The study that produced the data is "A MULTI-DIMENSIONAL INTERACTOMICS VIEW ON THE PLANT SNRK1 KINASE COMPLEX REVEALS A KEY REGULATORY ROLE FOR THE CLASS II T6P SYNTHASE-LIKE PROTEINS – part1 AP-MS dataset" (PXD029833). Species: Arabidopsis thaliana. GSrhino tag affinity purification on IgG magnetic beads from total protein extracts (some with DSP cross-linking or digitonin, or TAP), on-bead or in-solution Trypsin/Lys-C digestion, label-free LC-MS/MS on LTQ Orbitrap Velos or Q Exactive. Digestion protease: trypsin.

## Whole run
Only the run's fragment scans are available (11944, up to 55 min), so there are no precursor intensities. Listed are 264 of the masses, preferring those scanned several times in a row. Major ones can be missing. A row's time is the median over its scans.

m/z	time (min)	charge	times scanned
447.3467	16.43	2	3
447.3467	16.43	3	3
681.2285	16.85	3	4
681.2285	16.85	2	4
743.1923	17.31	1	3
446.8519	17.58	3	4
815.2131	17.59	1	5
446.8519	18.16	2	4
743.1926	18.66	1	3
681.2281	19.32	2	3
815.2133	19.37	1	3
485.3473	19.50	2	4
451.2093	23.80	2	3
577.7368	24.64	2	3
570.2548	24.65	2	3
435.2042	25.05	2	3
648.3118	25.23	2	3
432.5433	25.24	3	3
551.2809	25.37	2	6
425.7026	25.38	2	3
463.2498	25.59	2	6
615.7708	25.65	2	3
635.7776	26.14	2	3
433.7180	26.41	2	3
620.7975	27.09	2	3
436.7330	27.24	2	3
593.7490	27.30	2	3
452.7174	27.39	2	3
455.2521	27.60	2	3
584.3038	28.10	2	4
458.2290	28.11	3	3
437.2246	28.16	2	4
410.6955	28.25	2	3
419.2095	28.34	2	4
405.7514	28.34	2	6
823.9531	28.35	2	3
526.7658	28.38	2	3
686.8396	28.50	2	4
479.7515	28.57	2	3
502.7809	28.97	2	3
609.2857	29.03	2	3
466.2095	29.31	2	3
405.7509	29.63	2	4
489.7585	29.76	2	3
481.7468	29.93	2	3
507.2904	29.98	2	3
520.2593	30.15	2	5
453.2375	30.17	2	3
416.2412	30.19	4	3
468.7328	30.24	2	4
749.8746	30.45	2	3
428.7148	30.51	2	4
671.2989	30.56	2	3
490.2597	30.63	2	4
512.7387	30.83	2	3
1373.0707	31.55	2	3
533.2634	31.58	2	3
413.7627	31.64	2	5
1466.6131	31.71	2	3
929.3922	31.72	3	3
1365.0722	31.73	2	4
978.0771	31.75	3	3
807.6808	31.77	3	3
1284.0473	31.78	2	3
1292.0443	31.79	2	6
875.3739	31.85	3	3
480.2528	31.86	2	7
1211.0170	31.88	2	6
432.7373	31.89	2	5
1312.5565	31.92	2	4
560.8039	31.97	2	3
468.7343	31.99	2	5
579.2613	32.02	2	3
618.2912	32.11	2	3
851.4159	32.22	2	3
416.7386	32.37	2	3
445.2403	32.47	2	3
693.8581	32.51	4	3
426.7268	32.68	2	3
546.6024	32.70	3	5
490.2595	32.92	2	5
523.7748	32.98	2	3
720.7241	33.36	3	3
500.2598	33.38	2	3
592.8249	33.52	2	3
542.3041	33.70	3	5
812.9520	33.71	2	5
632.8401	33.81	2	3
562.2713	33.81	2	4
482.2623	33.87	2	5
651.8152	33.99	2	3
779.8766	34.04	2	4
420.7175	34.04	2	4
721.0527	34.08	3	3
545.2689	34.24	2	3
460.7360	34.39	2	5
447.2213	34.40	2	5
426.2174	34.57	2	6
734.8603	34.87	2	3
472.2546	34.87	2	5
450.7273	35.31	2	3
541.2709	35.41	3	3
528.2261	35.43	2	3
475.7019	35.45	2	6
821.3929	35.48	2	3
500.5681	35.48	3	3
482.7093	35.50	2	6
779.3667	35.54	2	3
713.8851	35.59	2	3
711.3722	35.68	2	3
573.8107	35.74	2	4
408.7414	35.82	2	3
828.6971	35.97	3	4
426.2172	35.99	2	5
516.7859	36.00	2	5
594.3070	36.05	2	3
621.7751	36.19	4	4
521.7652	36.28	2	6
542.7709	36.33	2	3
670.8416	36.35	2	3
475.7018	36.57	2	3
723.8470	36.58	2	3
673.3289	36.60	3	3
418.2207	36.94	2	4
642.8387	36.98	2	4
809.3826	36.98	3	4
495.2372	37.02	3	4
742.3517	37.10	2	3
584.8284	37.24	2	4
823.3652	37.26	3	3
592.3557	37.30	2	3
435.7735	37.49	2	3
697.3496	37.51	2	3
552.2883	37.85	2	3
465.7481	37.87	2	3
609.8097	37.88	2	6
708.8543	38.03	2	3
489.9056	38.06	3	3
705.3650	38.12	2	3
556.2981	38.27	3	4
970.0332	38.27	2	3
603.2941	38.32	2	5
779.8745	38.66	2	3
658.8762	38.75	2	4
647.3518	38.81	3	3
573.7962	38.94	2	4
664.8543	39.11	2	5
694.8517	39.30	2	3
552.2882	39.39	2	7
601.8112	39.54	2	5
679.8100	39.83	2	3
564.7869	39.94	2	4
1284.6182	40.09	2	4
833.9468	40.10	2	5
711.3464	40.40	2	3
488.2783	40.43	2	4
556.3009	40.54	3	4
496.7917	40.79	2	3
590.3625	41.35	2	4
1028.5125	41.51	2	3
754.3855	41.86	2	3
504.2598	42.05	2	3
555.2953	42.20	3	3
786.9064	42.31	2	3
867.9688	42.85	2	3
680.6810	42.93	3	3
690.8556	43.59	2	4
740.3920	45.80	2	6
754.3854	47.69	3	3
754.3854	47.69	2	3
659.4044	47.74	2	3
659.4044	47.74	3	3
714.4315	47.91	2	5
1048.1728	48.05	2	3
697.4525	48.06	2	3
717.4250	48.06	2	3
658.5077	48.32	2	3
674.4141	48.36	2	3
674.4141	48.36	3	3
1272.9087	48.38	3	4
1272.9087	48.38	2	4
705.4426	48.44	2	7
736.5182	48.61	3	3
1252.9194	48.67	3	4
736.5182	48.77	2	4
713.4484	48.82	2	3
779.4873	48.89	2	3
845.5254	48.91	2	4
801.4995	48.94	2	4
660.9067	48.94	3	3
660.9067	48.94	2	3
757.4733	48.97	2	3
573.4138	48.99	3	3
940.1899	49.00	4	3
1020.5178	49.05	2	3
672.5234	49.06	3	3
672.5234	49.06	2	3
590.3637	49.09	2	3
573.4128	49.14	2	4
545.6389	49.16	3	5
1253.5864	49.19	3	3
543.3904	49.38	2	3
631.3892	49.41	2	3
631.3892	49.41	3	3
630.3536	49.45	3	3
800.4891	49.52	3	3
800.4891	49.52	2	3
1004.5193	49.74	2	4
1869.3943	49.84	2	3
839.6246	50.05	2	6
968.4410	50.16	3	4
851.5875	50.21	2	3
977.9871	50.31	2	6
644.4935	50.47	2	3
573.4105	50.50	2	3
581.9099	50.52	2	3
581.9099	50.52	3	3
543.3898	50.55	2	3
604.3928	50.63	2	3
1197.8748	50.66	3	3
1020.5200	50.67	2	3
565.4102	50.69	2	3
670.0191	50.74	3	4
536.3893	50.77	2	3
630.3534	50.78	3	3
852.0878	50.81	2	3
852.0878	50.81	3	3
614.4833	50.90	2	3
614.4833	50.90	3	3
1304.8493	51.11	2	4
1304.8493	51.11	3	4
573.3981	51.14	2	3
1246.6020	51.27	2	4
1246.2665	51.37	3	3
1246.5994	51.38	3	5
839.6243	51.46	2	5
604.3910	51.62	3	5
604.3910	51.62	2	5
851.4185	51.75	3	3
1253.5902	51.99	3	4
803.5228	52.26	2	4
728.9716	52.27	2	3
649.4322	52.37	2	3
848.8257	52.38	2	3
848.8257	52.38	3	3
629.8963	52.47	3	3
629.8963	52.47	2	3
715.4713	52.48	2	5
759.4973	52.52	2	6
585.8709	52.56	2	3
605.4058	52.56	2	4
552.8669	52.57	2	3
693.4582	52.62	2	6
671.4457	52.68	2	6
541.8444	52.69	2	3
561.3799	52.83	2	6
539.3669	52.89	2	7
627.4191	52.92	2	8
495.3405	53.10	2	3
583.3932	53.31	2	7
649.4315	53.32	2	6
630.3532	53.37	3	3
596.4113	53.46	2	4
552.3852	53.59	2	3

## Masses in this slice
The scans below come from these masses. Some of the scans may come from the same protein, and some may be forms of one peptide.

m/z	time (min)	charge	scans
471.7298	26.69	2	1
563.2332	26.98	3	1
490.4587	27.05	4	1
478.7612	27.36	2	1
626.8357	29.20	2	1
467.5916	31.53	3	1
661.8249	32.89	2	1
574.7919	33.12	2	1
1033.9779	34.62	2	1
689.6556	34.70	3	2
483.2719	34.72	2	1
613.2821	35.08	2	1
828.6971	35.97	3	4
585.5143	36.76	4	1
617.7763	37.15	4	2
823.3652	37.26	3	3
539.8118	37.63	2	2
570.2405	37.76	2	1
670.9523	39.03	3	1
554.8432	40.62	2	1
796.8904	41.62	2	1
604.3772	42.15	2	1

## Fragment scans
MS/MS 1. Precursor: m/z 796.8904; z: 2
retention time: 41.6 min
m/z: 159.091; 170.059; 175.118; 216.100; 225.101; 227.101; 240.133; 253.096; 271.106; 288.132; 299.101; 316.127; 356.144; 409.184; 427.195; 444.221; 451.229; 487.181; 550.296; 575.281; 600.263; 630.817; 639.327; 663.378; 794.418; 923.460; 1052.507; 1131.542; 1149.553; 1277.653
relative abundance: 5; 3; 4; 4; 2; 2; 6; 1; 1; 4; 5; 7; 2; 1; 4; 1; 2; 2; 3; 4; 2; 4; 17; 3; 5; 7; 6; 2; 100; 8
Assignments: 175.118 = y1 +R, 451.229 = y3 +FE, 550.296 = y4 +V, 663.378 = y5 +I, 794.418 = y6 +M, 923.460 = y7 +E, 1052.507 = y8 +E, 1149.553 = y9 +P, 575.281 = y9++, 1277.653 = y10 +K, 639.327 = y10++, 316.127 = b2 +WE, 444.221 = b3 +K, 1131.542 = y9-H2O, 630.817 = y10-NH3++, 427.195 = b3-NH3, 288.132 = a2, 227.101 = PE internal, 356.144 = PEE internal, 487.181 = PEEM internal, 600.263 = PEEMI internal, 159.091 = immonium W
Match: WEKPEEMIVFER
How sure: 99%

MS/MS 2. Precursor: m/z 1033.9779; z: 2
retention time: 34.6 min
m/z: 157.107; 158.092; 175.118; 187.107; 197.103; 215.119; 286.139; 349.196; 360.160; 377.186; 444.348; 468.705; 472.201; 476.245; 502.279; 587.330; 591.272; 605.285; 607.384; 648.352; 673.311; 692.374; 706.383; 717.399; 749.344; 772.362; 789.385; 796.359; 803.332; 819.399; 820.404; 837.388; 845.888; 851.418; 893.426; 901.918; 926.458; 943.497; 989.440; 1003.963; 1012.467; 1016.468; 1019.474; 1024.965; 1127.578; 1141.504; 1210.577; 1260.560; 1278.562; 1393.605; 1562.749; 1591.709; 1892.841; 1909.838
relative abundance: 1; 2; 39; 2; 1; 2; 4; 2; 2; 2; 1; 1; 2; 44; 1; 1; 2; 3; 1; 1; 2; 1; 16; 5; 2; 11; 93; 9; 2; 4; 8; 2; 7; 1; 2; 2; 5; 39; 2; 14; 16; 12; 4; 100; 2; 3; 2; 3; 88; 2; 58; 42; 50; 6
Assignments: 175.118 = y1 +R, 476.245 = y4 +VSD, 591.272 = y5 +D, 749.344 = y7 +GT, 1141.504 = y11, 1278.562 = y12 +H, 1393.605 = y13 +D, 377.186 = b3 +RGY, 587.330 = b5 +PI, 789.385 = b7 +SD, 926.458 = b8 +H, 1591.709 = b15, 796.359 = b15++, 845.888 = b16++ +V, 1892.841 = b18 +SD, 157.107 = y1-H2O, 158.092 = y1-NH3, 1260.560 = y12-H2O, 197.103 = b2-NH3, 360.160 = b3-NH3, 772.362 = b7-NH3, 837.388 = b16-NH3++, 349.196 = a3, 1024.965 = precursor-H2O++, 187.107 = VS internal
Match: RGYPISDHGSFTGTDVSDR
How sure: 99%

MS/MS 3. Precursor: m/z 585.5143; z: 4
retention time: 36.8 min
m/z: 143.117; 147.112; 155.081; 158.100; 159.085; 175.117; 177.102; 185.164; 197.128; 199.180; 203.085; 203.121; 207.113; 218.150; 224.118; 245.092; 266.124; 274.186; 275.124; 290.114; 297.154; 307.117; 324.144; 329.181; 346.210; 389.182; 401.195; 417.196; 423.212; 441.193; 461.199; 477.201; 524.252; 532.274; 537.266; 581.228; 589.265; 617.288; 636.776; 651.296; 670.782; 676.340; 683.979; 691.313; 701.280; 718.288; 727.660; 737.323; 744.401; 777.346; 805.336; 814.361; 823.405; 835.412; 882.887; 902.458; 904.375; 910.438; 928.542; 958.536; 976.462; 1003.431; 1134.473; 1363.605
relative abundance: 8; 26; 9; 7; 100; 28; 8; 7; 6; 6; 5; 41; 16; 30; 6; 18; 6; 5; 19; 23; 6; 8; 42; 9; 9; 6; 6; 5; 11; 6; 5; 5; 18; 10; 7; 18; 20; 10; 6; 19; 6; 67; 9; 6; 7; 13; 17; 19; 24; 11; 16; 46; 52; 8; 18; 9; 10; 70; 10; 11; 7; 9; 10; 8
Assignments: 147.112 = y1 +K, 218.150 = y2 +A, 346.210 = y3 +Q, 676.340 = y6 +GSW, 823.405 = y7 +F, 910.438 = y8 +S, 524.252 = y9++ +H, 617.288 = y11++ +AD, 814.361 = y14++ +HQE, 882.887 = y15++ +H, 683.979 = y17+++ +VW, 727.660 = y18+++ +M, 290.114 = b3 +SAM, 389.182 = b4 +V, 589.265 = b10++, 477.201 = b12+++ +DH, 904.375 = b16++, 329.181 = y3-NH3, 737.323 = y13-NH3++, 203.085 = AM internal, 266.124 = HQ internal, 275.124 = HH internal, 324.144 = WH internal, 417.196 = MVW internal, 423.212 = VWH internal, 461.199 = WHH internal
Match: SAMVWHHQEADHSFGSWQAK
How sure: 99%

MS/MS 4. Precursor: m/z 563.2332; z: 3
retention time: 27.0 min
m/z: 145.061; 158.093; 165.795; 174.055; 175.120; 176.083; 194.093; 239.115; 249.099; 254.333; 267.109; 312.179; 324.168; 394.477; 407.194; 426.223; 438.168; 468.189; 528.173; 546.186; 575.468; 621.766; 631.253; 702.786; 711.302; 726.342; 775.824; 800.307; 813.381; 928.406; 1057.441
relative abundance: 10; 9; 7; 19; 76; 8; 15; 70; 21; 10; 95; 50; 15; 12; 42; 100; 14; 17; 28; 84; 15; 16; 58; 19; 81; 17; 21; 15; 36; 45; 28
Assignments: 175.120 = y1 +R, 312.179 = y2 +H, 426.223 = y3 +N, 726.342 = y5 +YH, 813.381 = y6 +S, 407.194 = y6++, 928.406 = y7 +D, 1057.441 = y8 +E, 711.302 = y12++, 775.824 = y13++ +E, 267.109 = b2 +HE, 468.189 = b5 +SGG, 631.253 = b6 +Y, 438.168 = b8++ +ED, 158.093 = y1-NH3, 702.786 = y12-NH3++, 249.099 = b2-H2O, 239.115 = a2, 145.061 = SG internal
Match: HESGGYEDSYHNHR
How sure: 99%

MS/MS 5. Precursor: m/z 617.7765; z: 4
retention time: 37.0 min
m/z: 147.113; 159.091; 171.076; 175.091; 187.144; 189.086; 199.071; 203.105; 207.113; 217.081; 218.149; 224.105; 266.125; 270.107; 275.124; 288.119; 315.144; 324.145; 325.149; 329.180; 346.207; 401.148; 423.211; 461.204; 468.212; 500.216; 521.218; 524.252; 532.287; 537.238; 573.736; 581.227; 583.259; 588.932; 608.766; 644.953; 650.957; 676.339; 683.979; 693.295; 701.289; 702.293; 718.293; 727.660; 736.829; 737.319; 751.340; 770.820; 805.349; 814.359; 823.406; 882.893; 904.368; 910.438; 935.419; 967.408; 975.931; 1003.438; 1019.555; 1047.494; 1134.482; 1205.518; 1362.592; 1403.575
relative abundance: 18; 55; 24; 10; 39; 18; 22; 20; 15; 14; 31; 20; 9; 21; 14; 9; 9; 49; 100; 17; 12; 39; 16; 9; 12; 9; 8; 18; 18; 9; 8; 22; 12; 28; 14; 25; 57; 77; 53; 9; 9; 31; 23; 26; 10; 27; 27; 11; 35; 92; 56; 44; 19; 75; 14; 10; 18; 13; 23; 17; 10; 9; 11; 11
Compared with scan 3, the neutral mass is about 129.05 Da heavier. Shared peaks include that scan's y6, y7, y8, y9++, y14++, y15++, y17+++ and y18+++.
Assignments: 147.113 = y1 +K, 218.149 = y2 +A, 346.207 = y3 +Q, 532.287 = y4 +W, 676.339 = y6 +GS, 823.406 = y7 +F, 910.438 = y8 +S, 1047.494 = y9 +H, 524.252 = y9++, 1362.592 = y12 +EAD, 814.359 = y14++ +HQ, 882.893 = y15++ +H, 588.932 = y15+++, 975.931 = y16++ +W, 650.957 = y16+++, 683.979 = y17+++ +V, 727.660 = y18+++ +M, 751.340 = y19+++ +A, 217.081 = b2 +ES, 288.119 = b3 +A, 329.180 = y3-NH3, 608.766 = y11-NH3++, 736.829 = y13-H2O++, 737.319 = y13-NH3++, 199.071 = b2-H2O, 270.107 = b3-H2O, 401.148 = b4-H2O, 500.216 = b5-H2O, 1403.575 = b12-H2O, 702.293 = b12-H2O++, 770.820 = b13-H2O++, 189.086 = a2, 266.125 = HQ internal, 275.124 = HH internal, 315.144 = WQ internal, 324.145 = WH internal, 423.211 = VWH internal, 461.204 = WHH internal, 159.091 = immonium W
Match: ESAMVWHHQEADHSFGSWQAK
How sure: 99%

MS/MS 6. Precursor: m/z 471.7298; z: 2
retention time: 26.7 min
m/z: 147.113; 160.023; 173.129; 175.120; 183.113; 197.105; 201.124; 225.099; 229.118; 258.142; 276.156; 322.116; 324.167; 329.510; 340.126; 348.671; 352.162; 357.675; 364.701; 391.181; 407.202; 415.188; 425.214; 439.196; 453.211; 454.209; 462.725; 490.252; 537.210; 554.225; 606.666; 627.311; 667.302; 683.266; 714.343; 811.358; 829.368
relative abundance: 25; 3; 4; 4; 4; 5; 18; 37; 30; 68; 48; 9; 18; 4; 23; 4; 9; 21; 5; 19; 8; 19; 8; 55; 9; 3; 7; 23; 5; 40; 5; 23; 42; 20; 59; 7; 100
Assignments: 147.113 = y1 +K, 276.156 = y2 +E, 391.181 = y3 +D, 490.252 = y4 +V, 627.311 = y5 +H, 714.343 = y6 +S, 357.675 = y6++, 829.368 = y7 +D, 415.188 = y7++, 229.118 = b2 +ID, 453.211 = b4 +SH, 667.302 = b6 +VD, 258.142 = y2-H2O, 348.671 = y6-H2O++, 811.358 = y7-H2O, 201.124 = a2, 425.214 = a4, 462.725 = precursor-H2O++, 197.105 = SH-CO internal, 225.099 = SH internal, 322.116 = DSH-H2O internal, 324.167 = SHV internal, 340.126 = DSH internal, 352.162 = HVD internal, 439.196 = DSHV internal
Match: IDSHVDEK
How sure: 99%

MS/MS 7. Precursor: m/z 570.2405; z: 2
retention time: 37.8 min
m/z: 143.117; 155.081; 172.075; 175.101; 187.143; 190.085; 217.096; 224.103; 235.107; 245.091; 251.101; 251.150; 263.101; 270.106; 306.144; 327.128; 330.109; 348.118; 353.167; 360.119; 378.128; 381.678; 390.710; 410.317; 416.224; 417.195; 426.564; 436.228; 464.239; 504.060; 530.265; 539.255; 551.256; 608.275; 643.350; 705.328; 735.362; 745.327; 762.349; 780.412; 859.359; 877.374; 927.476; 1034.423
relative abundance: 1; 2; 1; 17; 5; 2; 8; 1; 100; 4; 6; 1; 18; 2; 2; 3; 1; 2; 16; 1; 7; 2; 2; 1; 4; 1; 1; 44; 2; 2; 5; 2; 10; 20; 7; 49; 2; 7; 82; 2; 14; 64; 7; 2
Assignments: 436.228 = y4, 551.256 = y5 +D, 608.275 = y6 +G, 705.328 = y7 +P, 353.167 = y7++, 762.349 = y8 +G, 381.678 = y8++, 877.374 = y9 +D, 263.101 = b2 +DF, 378.128 = b3 +D, 745.327 = y8-NH3, 859.359 = y9-H2O, 245.091 = b2-H2O, 360.119 = b3-H2O, 235.107 = a2, 155.081 = GP internal, 270.106 = DGP internal, 327.128 = DGPG internal
Match: DFDGPGDGGFR
How sure: 99%

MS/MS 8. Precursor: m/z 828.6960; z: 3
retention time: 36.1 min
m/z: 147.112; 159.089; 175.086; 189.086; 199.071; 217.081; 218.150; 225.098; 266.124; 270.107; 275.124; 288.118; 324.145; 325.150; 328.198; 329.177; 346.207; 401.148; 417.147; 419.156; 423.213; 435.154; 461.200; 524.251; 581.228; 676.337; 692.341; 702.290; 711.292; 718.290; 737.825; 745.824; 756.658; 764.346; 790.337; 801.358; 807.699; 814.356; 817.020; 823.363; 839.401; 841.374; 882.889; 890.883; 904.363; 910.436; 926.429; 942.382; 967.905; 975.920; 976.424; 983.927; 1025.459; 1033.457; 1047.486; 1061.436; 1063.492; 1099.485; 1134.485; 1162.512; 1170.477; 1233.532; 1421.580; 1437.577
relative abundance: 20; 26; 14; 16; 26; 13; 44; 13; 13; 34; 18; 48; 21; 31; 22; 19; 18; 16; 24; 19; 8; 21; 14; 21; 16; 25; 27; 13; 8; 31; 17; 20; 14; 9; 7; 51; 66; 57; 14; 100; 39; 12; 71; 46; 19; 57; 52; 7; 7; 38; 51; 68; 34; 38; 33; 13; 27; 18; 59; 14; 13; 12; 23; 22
Compared with scan 5, this peptide measures about 15.99 Da heavier. Recurring here: that scan's y3, y6, y8, y9, y9++, y14++, y15++ and y16++.
Assignments: 147.112 = y1 +K, 218.150 = y2 +A, 346.207 = y3 +Q, 676.337 = y6 +GSW, 910.436 = y8 +SF, 1047.486 = y9 +H, 524.251 = y9++, 1162.512 = y10 +D, 745.824 = y13++ +QEA, 814.356 = y14++ +H, 882.889 = y15++ +H, 975.920 = y16++ +W, 1025.459 = y17++ +V, 1134.485 = y19++ +AM(+15.99), 217.081 = b2 +ES, 288.118 = b3 +A, 435.154 = b4 +M(+15.99), 1437.577 = b12, 328.198 = y3-H2O, 329.177 = y3-NH3, 199.071 = b2-H2O, 270.107 = b3-H2O, 417.147 = b4-H2O, 702.290 = b6-H2O, 976.424 = b8-H2O, 1233.532 = b10-H2O, 967.905 = b17-H2O++, 1061.436 = b18-NH3++, 189.086 = a2, 225.098 = HS internal, 266.124 = HQ internal, 275.124 = HH internal, 324.145 = WH internal, 423.213 = VWH internal, 461.200 = WHH internal, 159.089 = immonium W
Match: ESAM(+15.99)VWHHQEADHSFGSWQAK
How sure: 60%
Not ruled out: ESAMVW(+15.99)HHQEADHSFGSWQAK, 40%

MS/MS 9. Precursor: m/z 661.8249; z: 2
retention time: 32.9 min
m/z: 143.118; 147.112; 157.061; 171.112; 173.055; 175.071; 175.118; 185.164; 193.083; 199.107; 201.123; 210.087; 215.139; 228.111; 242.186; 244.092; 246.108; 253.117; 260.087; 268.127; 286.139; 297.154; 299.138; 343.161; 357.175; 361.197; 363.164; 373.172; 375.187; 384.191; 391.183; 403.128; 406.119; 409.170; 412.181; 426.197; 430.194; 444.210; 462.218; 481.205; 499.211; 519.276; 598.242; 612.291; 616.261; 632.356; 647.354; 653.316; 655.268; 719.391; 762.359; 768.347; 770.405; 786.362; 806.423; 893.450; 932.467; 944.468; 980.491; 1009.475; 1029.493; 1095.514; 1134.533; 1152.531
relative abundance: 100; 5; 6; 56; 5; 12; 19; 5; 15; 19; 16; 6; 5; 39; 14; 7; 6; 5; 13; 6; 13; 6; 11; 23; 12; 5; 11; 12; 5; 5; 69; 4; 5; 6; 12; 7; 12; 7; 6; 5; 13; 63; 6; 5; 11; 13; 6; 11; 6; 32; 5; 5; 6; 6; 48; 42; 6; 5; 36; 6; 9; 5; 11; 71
Assignments: 193.083 = y2 +SS, 391.183 = y4 +PT, 519.276 = y5 +K, 632.356 = y6 +L, 719.391 = y7 +S, 806.423 = y8 +S, 893.450 = y9 +S, 980.491 = y10 +S, 1095.514 = y11 +D, 1152.531 = y12 +G, 171.112 = b2 +GL, 343.161 = b4 +GD, 430.194 = b5 +S, 932.467 = b10, 175.071 = y2-H2O, 373.172 = y4-H2O, 1134.533 = y12-H2O, 412.181 = b5-H2O, 499.211 = b6-H2O, 786.362 = b9-H2O, 143.118 = a2, 653.316 = precursor-NH3++, 173.055 = GD internal, 199.107 = PT internal, 201.123 = SL internal, 242.186 = LK internal, 260.087 = GDS internal, 286.139 = LGD internal, 375.187 = SSSL internal
Match: GLGDSSSSLKPTSS
How sure: 99%

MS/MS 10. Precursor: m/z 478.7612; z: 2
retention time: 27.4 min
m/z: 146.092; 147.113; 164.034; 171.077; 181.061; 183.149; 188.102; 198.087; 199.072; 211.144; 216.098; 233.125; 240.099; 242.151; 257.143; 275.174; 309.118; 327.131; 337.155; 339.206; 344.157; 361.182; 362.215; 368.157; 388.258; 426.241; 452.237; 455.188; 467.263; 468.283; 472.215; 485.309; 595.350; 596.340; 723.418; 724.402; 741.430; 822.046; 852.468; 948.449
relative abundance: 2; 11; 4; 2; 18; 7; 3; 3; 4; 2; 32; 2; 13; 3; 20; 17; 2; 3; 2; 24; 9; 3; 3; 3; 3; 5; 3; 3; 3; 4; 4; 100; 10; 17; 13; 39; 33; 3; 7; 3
Assignments: 147.113 = y1 +K, 275.174 = y2 +Q, 388.258 = y3 +L, 485.309 = y4 +P, 741.430 = y6 +QQ, 216.098 = b2 +SQ, 344.157 = b3 +Q, 472.215 = b4 +Q, 468.283 = y4-NH3, 596.340 = y5-NH3, 724.402 = y6-NH3, 198.087 = b2-H2O, 199.072 = b2-NH3, 327.131 = b3-NH3, 455.188 = b4-NH3, 188.102 = a2, 183.149 = PL-CO internal, 211.144 = PL internal, 242.151 = LQ internal, 467.263 = QQPL internal
Match: SQQQPLQK
How sure: 99%

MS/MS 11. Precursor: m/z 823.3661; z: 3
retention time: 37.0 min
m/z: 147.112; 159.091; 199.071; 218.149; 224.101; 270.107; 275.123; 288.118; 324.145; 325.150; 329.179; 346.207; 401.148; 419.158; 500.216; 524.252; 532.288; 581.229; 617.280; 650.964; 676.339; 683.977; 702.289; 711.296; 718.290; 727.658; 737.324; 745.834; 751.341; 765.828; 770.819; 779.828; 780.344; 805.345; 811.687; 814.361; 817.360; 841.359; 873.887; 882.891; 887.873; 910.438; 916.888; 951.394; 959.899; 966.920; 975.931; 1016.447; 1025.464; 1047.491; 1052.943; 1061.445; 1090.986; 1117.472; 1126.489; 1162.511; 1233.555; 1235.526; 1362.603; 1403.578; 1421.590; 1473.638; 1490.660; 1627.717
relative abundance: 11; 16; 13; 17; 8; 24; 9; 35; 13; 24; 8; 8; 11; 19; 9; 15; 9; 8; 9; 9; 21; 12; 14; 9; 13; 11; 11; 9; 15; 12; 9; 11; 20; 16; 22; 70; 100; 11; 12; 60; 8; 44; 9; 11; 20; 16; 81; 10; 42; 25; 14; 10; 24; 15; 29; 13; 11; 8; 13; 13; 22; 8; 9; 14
Same neutral mass as scan 5, at another charge and at about the same time. The peaks in common include that scan's y9, y9++, y12, y14++, y15++, y16++, y18+++ and y19+++.
Assignments: 147.112 = y1 +K, 218.149 = y2 +A, 346.207 = y3 +Q, 532.288 = y4 +W, 676.339 = y6 +GS, 910.438 = y8 +SF, 1047.491 = y9 +H, 524.252 = y9++, 1233.555 = y11 +AD, 617.280 = y11++, 1362.603 = y12 +E, 1490.660 = y13 +Q, 745.834 = y13++, 1627.717 = y14 +H, 814.361 = y14++, 882.891 = y15++ +H, 975.931 = y16++ +W, 1025.464 = y17++ +V, 1090.986 = y18++ +M, 727.658 = y18+++, 751.341 = y19+++ +A, 780.344 = y20+++ +S, 288.118 = b3 +ESA, 419.158 = b4 +M, 841.359 = b7 +VWH, 1235.526 = b10 +HQE, 1421.590 = b12 +AD, 711.296 = b12++, 779.828 = b13++ +H, 329.179 = y3-NH3, 1473.638 = y13-NH3, 737.324 = y13-NH3++, 873.887 = y15-H2O++, 966.920 = y16-H2O++, 199.071 = b2-H2O, 270.107 = b3-H2O, 401.148 = b4-H2O, 500.216 = b5-H2O, 1403.578 = b12-H2O, 702.289 = b12-H2O++, 770.819 = b13-H2O++, 887.873 = b15-H2O++, 959.899 = b17-H2O++, 1052.943 = b18-H2O++, 817.360 = precursor-H2O+++, 275.123 = HH internal, 324.145 = WH internal, 159.091 = immonium W
Match: ESAMVWHHQEADHSFGSWQAK
How sure: 99%

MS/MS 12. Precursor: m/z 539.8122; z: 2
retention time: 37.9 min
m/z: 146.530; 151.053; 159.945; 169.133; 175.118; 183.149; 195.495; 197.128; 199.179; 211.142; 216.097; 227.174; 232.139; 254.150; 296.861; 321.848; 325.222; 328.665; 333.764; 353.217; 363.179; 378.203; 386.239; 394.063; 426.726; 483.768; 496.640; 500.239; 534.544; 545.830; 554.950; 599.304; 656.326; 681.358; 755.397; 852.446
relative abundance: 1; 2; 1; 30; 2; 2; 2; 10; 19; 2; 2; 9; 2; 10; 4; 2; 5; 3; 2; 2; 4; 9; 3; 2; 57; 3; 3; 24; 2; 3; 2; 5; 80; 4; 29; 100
Assignments: 175.118 = y1 +R, 232.139 = y2 +G, 363.179 = y3 +M, 500.239 = y4 +H, 599.304 = y5 +V, 656.326 = y6 +G, 328.665 = y6++, 755.397 = y7 +V, 378.203 = y7++, 852.446 = y8 +P, 426.726 = y8++, 227.174 = b2 +IL, 199.179 = a2, 169.133 = PV-CO internal, 183.149 = LP-CO internal, 197.128 = PV internal, 211.142 = LP internal, 254.150 = PVG internal, 353.217 = PVGV internal
Match: ILPVGVHMGR
How sure: 99%

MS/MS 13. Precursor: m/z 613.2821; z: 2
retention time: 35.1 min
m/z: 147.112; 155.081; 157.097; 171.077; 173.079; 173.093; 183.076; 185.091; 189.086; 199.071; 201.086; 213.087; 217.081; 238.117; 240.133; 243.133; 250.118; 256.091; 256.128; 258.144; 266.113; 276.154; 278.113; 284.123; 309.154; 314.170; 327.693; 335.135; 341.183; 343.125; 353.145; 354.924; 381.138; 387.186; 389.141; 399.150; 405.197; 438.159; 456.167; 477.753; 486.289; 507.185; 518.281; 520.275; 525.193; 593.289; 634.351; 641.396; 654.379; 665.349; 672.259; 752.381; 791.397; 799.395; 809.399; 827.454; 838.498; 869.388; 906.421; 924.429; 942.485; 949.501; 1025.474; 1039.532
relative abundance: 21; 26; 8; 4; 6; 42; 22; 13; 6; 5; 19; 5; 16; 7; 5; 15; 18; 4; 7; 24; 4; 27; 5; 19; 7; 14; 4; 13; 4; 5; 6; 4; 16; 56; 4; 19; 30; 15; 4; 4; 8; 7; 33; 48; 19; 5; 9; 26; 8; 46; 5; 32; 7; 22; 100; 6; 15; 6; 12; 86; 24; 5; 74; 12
Assignments: 147.112 = y1 +K, 276.154 = y2 +E, 405.197 = y3 +E, 518.281 = y4 +I, 665.349 = y5 +F, 752.381 = y6 +S, 809.399 = y7 +G, 924.429 = y8 +D, 1025.474 = y9 +T, 201.086 = b2 +EA, 258.144 = y2-H2O, 387.186 = y3-H2O, 791.397 = y7-H2O, 906.421 = y8-H2O, 183.076 = b2-H2O, 284.123 = b3-H2O, 399.150 = b4-H2O, 456.167 = b5-H2O, 173.093 = a2, 189.086 = TD-CO internal, 199.071 = TD-H2O internal, 217.081 = TD internal, 243.133 = IE internal
Match: EATDGSFIEEK
How sure: 99%

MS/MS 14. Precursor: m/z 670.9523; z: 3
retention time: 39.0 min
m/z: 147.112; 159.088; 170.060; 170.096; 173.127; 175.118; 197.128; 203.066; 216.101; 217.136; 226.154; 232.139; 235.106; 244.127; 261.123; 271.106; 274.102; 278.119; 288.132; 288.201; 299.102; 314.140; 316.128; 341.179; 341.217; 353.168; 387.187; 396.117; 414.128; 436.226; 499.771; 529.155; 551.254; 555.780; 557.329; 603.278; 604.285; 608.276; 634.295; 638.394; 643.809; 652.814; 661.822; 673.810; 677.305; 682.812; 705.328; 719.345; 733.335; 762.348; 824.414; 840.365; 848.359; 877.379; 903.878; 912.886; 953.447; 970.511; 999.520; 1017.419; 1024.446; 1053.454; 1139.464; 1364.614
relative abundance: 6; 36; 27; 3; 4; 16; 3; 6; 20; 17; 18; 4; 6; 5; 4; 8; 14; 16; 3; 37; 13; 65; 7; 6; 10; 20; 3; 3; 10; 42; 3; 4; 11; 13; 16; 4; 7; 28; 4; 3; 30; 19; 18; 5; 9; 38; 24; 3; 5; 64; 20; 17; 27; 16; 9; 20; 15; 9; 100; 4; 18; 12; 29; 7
Compared with scan 7, the neutral mass is about 871.37 Da heavier. Shared peaks include scan 7's y4, y5, y6, y7, y7++, y8 and y9.
Assignments: 175.118 = y1 +R, 436.226 = y4 +GGF, 551.254 = y5 +D, 608.276 = y6 +G, 705.328 = y7 +P, 353.168 = y7++, 762.348 = y8 +G, 877.379 = y9 +D, 1024.446 = y10 +F, 1139.464 = y11 +D, 634.295 = y12++ +K, 1364.614 = y13 +P, 682.812 = y13++, 733.335 = y14++ +T, 848.359 = y16++ +DD, 912.886 = y17++ +E, 316.128 = b2 +WE, 673.810 = y13-H2O++, 903.878 = y17-H2O++, 288.132 = a2, 341.179 = PKD internal, 603.278 = PKDFD internal
Match: WEDDTPKDFDGPGDGGFR
How sure: 99%

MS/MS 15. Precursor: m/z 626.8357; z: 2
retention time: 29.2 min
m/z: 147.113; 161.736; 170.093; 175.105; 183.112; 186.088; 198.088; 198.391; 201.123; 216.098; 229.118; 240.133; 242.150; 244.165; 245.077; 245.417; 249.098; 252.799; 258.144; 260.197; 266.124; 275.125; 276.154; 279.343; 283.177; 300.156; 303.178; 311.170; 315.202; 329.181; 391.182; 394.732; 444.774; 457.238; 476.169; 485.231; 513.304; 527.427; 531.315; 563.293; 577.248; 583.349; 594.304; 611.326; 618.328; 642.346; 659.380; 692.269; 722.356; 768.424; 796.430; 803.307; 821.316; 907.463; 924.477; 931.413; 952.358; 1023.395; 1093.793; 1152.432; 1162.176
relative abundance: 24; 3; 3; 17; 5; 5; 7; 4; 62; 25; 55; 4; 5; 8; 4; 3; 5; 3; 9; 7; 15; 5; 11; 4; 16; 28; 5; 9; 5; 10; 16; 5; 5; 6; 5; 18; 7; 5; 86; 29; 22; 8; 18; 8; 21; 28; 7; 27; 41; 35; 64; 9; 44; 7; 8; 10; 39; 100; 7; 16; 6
Assignments: 147.113 = y1 +K, 260.197 = y2 +L, 531.315 = y5 +PSS, 659.380 = y6 +Q, 796.430 = y7 +H, 924.477 = y8 +Q, 216.098 = b3 +GGT, 329.181 = b4 +L, 457.238 = b5 +Q, 594.304 = b6 +H, 722.356 = b7 +Q, 513.304 = y5-H2O, 642.346 = y6-NH3, 907.463 = y8-NH3, 198.088 = b3-H2O, 311.170 = b4-H2O, 618.328 = precursor-NH3++
Match: GGTLQHQPSSLK
How sure: 99%

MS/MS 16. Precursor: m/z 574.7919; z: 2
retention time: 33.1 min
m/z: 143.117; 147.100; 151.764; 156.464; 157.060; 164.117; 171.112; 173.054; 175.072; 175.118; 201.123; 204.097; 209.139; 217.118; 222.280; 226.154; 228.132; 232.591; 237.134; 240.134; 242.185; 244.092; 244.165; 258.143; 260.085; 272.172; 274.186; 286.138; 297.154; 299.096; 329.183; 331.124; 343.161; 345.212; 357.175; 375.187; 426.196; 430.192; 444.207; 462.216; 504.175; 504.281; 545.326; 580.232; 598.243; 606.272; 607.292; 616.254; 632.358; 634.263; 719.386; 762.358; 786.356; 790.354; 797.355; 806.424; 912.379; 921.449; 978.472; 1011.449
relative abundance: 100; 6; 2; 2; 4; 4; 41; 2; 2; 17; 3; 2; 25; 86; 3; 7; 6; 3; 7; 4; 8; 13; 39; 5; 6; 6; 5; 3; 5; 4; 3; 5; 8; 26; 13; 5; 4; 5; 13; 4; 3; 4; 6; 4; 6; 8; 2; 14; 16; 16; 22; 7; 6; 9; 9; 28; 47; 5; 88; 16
Relative to scan 9, this peptide measures about 174.07 Da lighter. The peaks in common include that scan's b2, b4 and b5. Moved by the same mass: scan 9's y4 to 217.118 (y2 here), y5 to 345.212 (y3 here), y7 to 545.326 (y5 here), y8 to 632.358 (y6 here), y9 to 719.386 (y7 here).
Assignments: 217.118 = y2 +PT, 345.212 = y3 +K, 545.326 = y5 +SL, 632.358 = y6 +S, 719.386 = y7 +S, 806.424 = y8 +S, 921.449 = y9 +D, 978.472 = y10 +G, 171.112 = b2 +GL, 228.132 = b3 +G, 343.161 = b4 +D, 430.192 = b5 +S, 786.356 = b9-H2O, 143.117 = a2, 157.060 = SS-H2O internal, 173.054 = GD internal, 175.072 = SS internal, 201.123 = SL internal, 226.154 = KP internal, 242.185 = LK internal, 260.085 = GDS internal, 286.138 = LGD internal, 375.187 = SSSL internal
Match: GLGDSSSSLKPT
How sure: 99%

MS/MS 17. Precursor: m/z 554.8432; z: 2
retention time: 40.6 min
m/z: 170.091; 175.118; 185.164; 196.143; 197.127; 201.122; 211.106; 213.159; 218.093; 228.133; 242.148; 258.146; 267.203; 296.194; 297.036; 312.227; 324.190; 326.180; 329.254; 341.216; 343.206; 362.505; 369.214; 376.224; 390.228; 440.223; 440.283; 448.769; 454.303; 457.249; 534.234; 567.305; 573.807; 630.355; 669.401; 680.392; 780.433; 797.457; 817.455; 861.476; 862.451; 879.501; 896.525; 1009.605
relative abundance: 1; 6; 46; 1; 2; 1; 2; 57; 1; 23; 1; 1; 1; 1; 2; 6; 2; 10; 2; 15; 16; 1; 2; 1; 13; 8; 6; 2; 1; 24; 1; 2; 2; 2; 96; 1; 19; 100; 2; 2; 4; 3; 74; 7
Assignments: 175.118 = y1 +R, 343.206 = y3 +PA, 457.249 = y4 +N, 669.401 = y6 +IV, 797.457 = y7 +Q, 896.525 = y8 +V, 448.769 = y8++, 1009.605 = y9 +L, 213.159 = b2 +VL, 312.227 = b3 +V, 440.283 = b4 +Q, 326.180 = y3-NH3, 440.223 = y4-NH3, 780.433 = y7-NH3, 879.501 = y8-NH3, 185.164 = a2, 228.133 = VQ internal, 242.148 = QI internal, 341.216 = LVQ internal, 454.303 = LVQI internal
Match: VLVQIVNPAR
How sure: 99%

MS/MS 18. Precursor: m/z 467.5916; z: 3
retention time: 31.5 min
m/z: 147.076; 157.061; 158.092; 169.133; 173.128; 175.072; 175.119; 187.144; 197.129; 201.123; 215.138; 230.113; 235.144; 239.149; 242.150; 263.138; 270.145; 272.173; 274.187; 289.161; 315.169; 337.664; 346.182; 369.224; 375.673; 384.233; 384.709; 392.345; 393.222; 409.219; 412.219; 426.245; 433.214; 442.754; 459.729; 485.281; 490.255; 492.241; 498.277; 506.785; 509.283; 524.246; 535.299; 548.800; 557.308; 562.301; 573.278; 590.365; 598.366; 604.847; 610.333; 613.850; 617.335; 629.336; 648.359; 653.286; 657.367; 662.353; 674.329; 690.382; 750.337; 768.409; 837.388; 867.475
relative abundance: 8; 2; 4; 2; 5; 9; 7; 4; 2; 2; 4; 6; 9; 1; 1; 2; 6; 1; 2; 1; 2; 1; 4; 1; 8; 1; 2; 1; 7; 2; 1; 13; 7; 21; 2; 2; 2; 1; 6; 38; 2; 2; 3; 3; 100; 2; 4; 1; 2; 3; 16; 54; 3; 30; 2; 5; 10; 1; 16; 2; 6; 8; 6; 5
Assignments: 175.119 = y1 +R, 289.161 = y3 +GG, 346.182 = y4 +G, 433.214 = y5 +S, 629.336 = y7 +PV, 315.169 = y7++, 393.222 = y8++ +R, 442.754 = y9++ +V, 506.785 = y10++ +Q, 557.308 = y11++ +T, 613.850 = y12++ +L, 657.367 = y13++ +S, 175.072 = b2 +SS, 158.092 = y1-NH3, 768.409 = y8-NH3, 384.709 = y8-NH3++, 867.475 = y9-NH3, 548.800 = y11-NH3++, 604.847 = y12-H2O++, 648.359 = y13-H2O++, 157.061 = b2-H2O, 270.145 = b3-H2O, 147.076 = a2, 169.133 = PV-CO internal, 173.128 = SL-CO internal, 187.144 = LT-CO internal, 197.129 = PV internal, 201.123 = SL internal, 215.138 = LT internal, 230.113 = TQ internal, 384.233 = QVR internal, 485.281 = TQVR internal
Match: SSLTQVRPVSGGGR
How sure: 99%

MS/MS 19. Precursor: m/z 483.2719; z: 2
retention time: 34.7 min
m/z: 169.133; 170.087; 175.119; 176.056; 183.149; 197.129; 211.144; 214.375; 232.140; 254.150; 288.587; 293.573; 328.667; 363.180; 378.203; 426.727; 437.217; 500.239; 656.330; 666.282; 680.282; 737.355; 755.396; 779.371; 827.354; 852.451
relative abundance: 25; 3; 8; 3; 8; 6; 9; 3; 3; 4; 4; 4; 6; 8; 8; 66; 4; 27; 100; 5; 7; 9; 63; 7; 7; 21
Against scan 12, the neutral mass is about 113.08 Da lighter. Shared peaks include that scan's y3, y4, y6, y6++, y7, y7++, y8 and y8++.
Assignments: 175.119 = y1 +R, 232.140 = y2 +G, 363.180 = y3 +M, 500.239 = y4 +H, 656.330 = y6 +GV, 328.667 = y6++, 755.396 = y7 +V, 378.203 = y7++, 852.451 = y8 +P, 426.727 = y8++, 211.144 = b2 +LP, 183.149 = a2, 169.133 = PV-CO internal, 197.129 = PV internal, 254.150 = PVG internal
Match: LPVGVHMGR
How sure: 99%

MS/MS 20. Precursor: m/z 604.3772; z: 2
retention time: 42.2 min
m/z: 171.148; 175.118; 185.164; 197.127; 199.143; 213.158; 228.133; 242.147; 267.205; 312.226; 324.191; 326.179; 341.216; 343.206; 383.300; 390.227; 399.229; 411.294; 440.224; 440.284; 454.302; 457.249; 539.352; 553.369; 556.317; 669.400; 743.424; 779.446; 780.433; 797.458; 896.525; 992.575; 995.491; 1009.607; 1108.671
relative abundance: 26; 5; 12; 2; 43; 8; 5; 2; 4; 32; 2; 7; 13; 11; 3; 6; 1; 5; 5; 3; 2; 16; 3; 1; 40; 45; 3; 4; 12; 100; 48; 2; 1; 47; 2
Relative to scan 17, this peptide measures about 99.07 Da heavier. Shared peaks include scan 17's y1, y3, y4, y6, y7, y8 and y9. Moved by the same mass: that scan's b2 to 312.226 (b3 here), b3 to 411.294 (b4 here), b4 to 539.352 (b5 here).
Assignments: 175.118 = y1 +R, 343.206 = y3 +PA, 457.249 = y4 +N, 556.317 = y5 +V, 669.400 = y6 +I, 797.458 = y7 +Q, 399.229 = y7++, 896.525 = y8 +V, 1009.607 = y9 +L, 1108.671 = y10 +V, 199.143 = b2 +VV, 312.226 = b3 +L, 411.294 = b4 +V, 539.352 = b5 +Q, 326.179 = y3-NH3, 440.224 = y4-NH3, 780.433 = y7-NH3, 992.575 = y9-NH3, 171.148 = a2, 383.300 = a4, 185.164 = VL-CO internal, 213.158 = VL internal, 228.133 = VQ internal, 242.147 = QI internal, 341.216 = LVQ internal, 440.284 = VLVQ internal, 454.302 = LVQI internal
Match: VVLVQIVNPAR
How sure: 99%

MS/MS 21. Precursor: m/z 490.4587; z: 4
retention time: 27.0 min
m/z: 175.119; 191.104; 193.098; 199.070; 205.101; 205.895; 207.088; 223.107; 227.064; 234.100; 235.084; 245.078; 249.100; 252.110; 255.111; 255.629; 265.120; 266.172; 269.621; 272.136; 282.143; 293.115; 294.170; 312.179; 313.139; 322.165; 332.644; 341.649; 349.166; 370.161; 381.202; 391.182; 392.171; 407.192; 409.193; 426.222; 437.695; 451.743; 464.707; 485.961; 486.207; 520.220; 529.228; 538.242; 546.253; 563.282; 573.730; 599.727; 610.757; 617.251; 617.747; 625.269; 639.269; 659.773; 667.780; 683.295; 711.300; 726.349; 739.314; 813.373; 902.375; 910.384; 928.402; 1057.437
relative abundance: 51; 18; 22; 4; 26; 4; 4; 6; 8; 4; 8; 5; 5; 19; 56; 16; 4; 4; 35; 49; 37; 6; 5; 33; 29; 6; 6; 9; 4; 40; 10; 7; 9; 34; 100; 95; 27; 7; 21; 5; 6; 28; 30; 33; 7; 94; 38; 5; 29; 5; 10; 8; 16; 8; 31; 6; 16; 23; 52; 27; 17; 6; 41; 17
Against scan 4, this peptide measures about 271.13 Da heavier. The peaks in common include scan 4's y2, y3, y5, y6, y6++, y7, y8 and y12++. Moved by the same mass, divided by the ion's charge: that scan's b2 to 538.242 (b4 here), b5 to 739.314 (b7 here), b6 to 902.375 (b8 here), b8++ to 573.730 (b10++ here).
Assignments: 175.119 = y1 +R, 312.179 = y2 +H, 426.222 = y3 +N, 563.282 = y4 +H, 282.143 = y4++, 726.349 = y5 +Y, 813.373 = y6 +S, 407.192 = y6++, 928.402 = y7 +D, 464.707 = y7++, 1057.437 = y8 +E, 529.228 = y8++, 610.757 = y9++ +Y, 639.269 = y10++ +G, 667.780 = y11++ +G, 711.300 = y12++ +S, 272.136 = b2 +DR, 409.193 = b3 +H, 205.101 = b3++, 538.242 = b4 +E, 269.621 = b4++, 625.269 = b5 +S, 313.139 = b5++, 341.649 = b6++ +G, 739.314 = b7 +G, 370.161 = b7++, 902.375 = b8 +Y, 573.730 = b10++ +ED, 617.251 = b11++ +S, 294.170 = y2-H2O, 546.253 = y4-NH3, 910.384 = y7-H2O, 255.111 = b2-NH3, 391.182 = b3-H2O, 392.171 = b3-NH3, 332.644 = b6-H2O++, 381.202 = a3, 485.961 = precursor-H2O++++, 486.207 = precursor-NH3++++, 245.078 = ED internal, 252.110 = HN internal, 265.120 = YE-CO internal, 293.115 = YE internal
Match: DRHESGGYEDSYHNHR
How sure: 99%

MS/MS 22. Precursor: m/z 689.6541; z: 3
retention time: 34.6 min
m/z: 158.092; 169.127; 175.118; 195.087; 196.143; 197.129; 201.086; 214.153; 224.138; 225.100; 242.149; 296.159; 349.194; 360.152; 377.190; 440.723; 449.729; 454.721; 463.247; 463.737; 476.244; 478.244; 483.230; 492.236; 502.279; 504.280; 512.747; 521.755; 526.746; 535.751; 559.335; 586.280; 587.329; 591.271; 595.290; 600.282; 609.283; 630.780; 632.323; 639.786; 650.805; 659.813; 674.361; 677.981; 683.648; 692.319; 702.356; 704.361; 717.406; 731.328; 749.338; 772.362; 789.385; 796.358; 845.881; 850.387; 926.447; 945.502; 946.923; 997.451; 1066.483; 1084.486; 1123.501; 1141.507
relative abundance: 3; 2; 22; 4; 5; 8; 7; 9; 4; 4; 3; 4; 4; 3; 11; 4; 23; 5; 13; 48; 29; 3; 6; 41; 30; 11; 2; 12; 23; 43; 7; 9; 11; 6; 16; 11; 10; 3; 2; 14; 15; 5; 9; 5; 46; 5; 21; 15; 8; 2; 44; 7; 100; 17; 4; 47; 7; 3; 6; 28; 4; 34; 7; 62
Same neutral mass as scan 2, at another charge and at about the same time. Recurring here: that scan's b7, b8, b15++, y1, y4, y5, y7 and y11.
Assignments: 175.118 = y1 +R, 476.244 = y4 +VSD, 591.271 = y5 +D, 692.319 = y6 +T, 749.338 = y7 +G, 850.387 = y8 +T, 997.451 = y9 +F, 1084.486 = y10 +S, 1141.507 = y11 +G, 639.786 = y12++ +H, 377.190 = b3 +RGY, 587.329 = b5 +PI, 674.361 = b6 +S, 789.385 = b7 +D, 926.447 = b8 +H, 492.236 = b9++ +G, 535.751 = b10++ +S, 609.283 = b11++ +F, 659.813 = b12++ +T, 796.358 = b15++ +GTD, 946.923 = b18++ +VSD, 158.092 = y1-NH3, 360.152 = y3-NH3, 731.328 = y7-H2O, 1066.483 = y10-H2O, 1123.501 = y11-H2O, 630.780 = y12-H2O++, 772.362 = b7-NH3, 454.721 = b8-H2O++, 483.230 = b9-H2O++, 526.746 = b10-H2O++, 600.282 = b11-H2O++, 650.805 = b12-H2O++, 349.194 = a3, 559.335 = a5, 683.648 = precursor-H2O+++, 195.087 = HG internal
Match: RGYPISDHGSFTGTDVSDR
How sure: 99%

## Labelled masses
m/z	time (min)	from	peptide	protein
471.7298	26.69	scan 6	IDSHVDEK	Uncharacterized protein (A0A178V8C7)
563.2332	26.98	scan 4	HESGGYEDSYHNHR	Flowering time control protein FCA (A0A5S9XUY3)
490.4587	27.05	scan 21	DRHESGGYEDSYHNHR	Flowering time control protein FCA (A0A5S9XUY3)
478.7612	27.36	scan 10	SQQQPLQK	Flowering time control protein FCA (A0A5S9XUY3)
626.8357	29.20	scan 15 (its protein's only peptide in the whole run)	GGTLQHQPSSLK	hypothetical protein (A0A7G2DWB9) (rests on one peptide)
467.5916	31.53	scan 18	SSLTQVRPVSGGGR	Uncharacterized protein (A0A178V8C7)
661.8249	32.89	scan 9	GLGDSSSSLKPTSS	a variant or close relative of TPS8
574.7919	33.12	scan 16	GLGDSSSSLKPT	a variant or close relative of TPS8
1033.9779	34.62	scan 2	RGYPISDHGSFTGTDVSDR	Flowering time control protein FCA (A0A5S9XUY3)
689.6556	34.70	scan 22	RGYPISDHGSFTGTDVSDR	Flowering time control protein FCA (A0A5S9XUY3)
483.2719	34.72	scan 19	LPVGVHMGR	TPS8
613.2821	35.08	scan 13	EATDGSFIEEK	TPS11
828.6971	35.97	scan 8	ESAM(+15.99)VWHHQEADHSFGSWQAK (site uncertain)	TPS11
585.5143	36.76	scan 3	SAMVWHHQEADHSFGSWQAK	TPS11
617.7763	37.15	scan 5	ESAMVWHHQEADHSFGSWQAK	TPS11
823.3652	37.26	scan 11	ESAMVWHHQEADHSFGSWQAK	TPS11
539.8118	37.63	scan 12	ILPVGVHMGR	TPS8
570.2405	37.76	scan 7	DFDGPGDGGFR	Flowering time control protein FCA (A0A5S9XUY3)
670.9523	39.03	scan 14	WEDDTPKDFDGPGDGGFR	Flowering time control protein FCA (A0A5S9XUY3)
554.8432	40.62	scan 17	VLVQIVNPAR	TPS8 (or a close relative)
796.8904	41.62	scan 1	WEKPEEMIVFER	Flowering time control protein FCA (A0A5S9XUY3)
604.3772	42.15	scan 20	VVLVQIVNPAR	TPS8

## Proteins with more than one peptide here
- Scans 1, 2, 4, 7, 10, 14, 21 and 22: 7 peptides of Flowering time control protein FCA (C24_LOCUS18204, A0A5S9XUY3). These scans cover residues 42-57, 108-125, 224-242, 618-625 and 745-756 of its 873 residues.
- Scans 3, 5, 8, 11 and 13: 3 peptides of Probable alpha,alpha-trehalose-phosphate synthase [UDP-forming] 11 (TPS11, Q9ZV48). These scans cover residues 686-717 of its 862 residues.
- Scans 6 and 18: 2 peptides of Uncharacterized protein (AXX17_At3g44550, A0A178V8C7). These scans cover residues 345-358 and 1596-1603 of its 2221 residues.
- Scans 9, 12, 16, 17, 19 and 20: 6 peptides of Probable alpha,alpha-trehalose-phosphate synthase [UDP-forming] 8 (TPS8, Q0WUI9) or of its close relatives.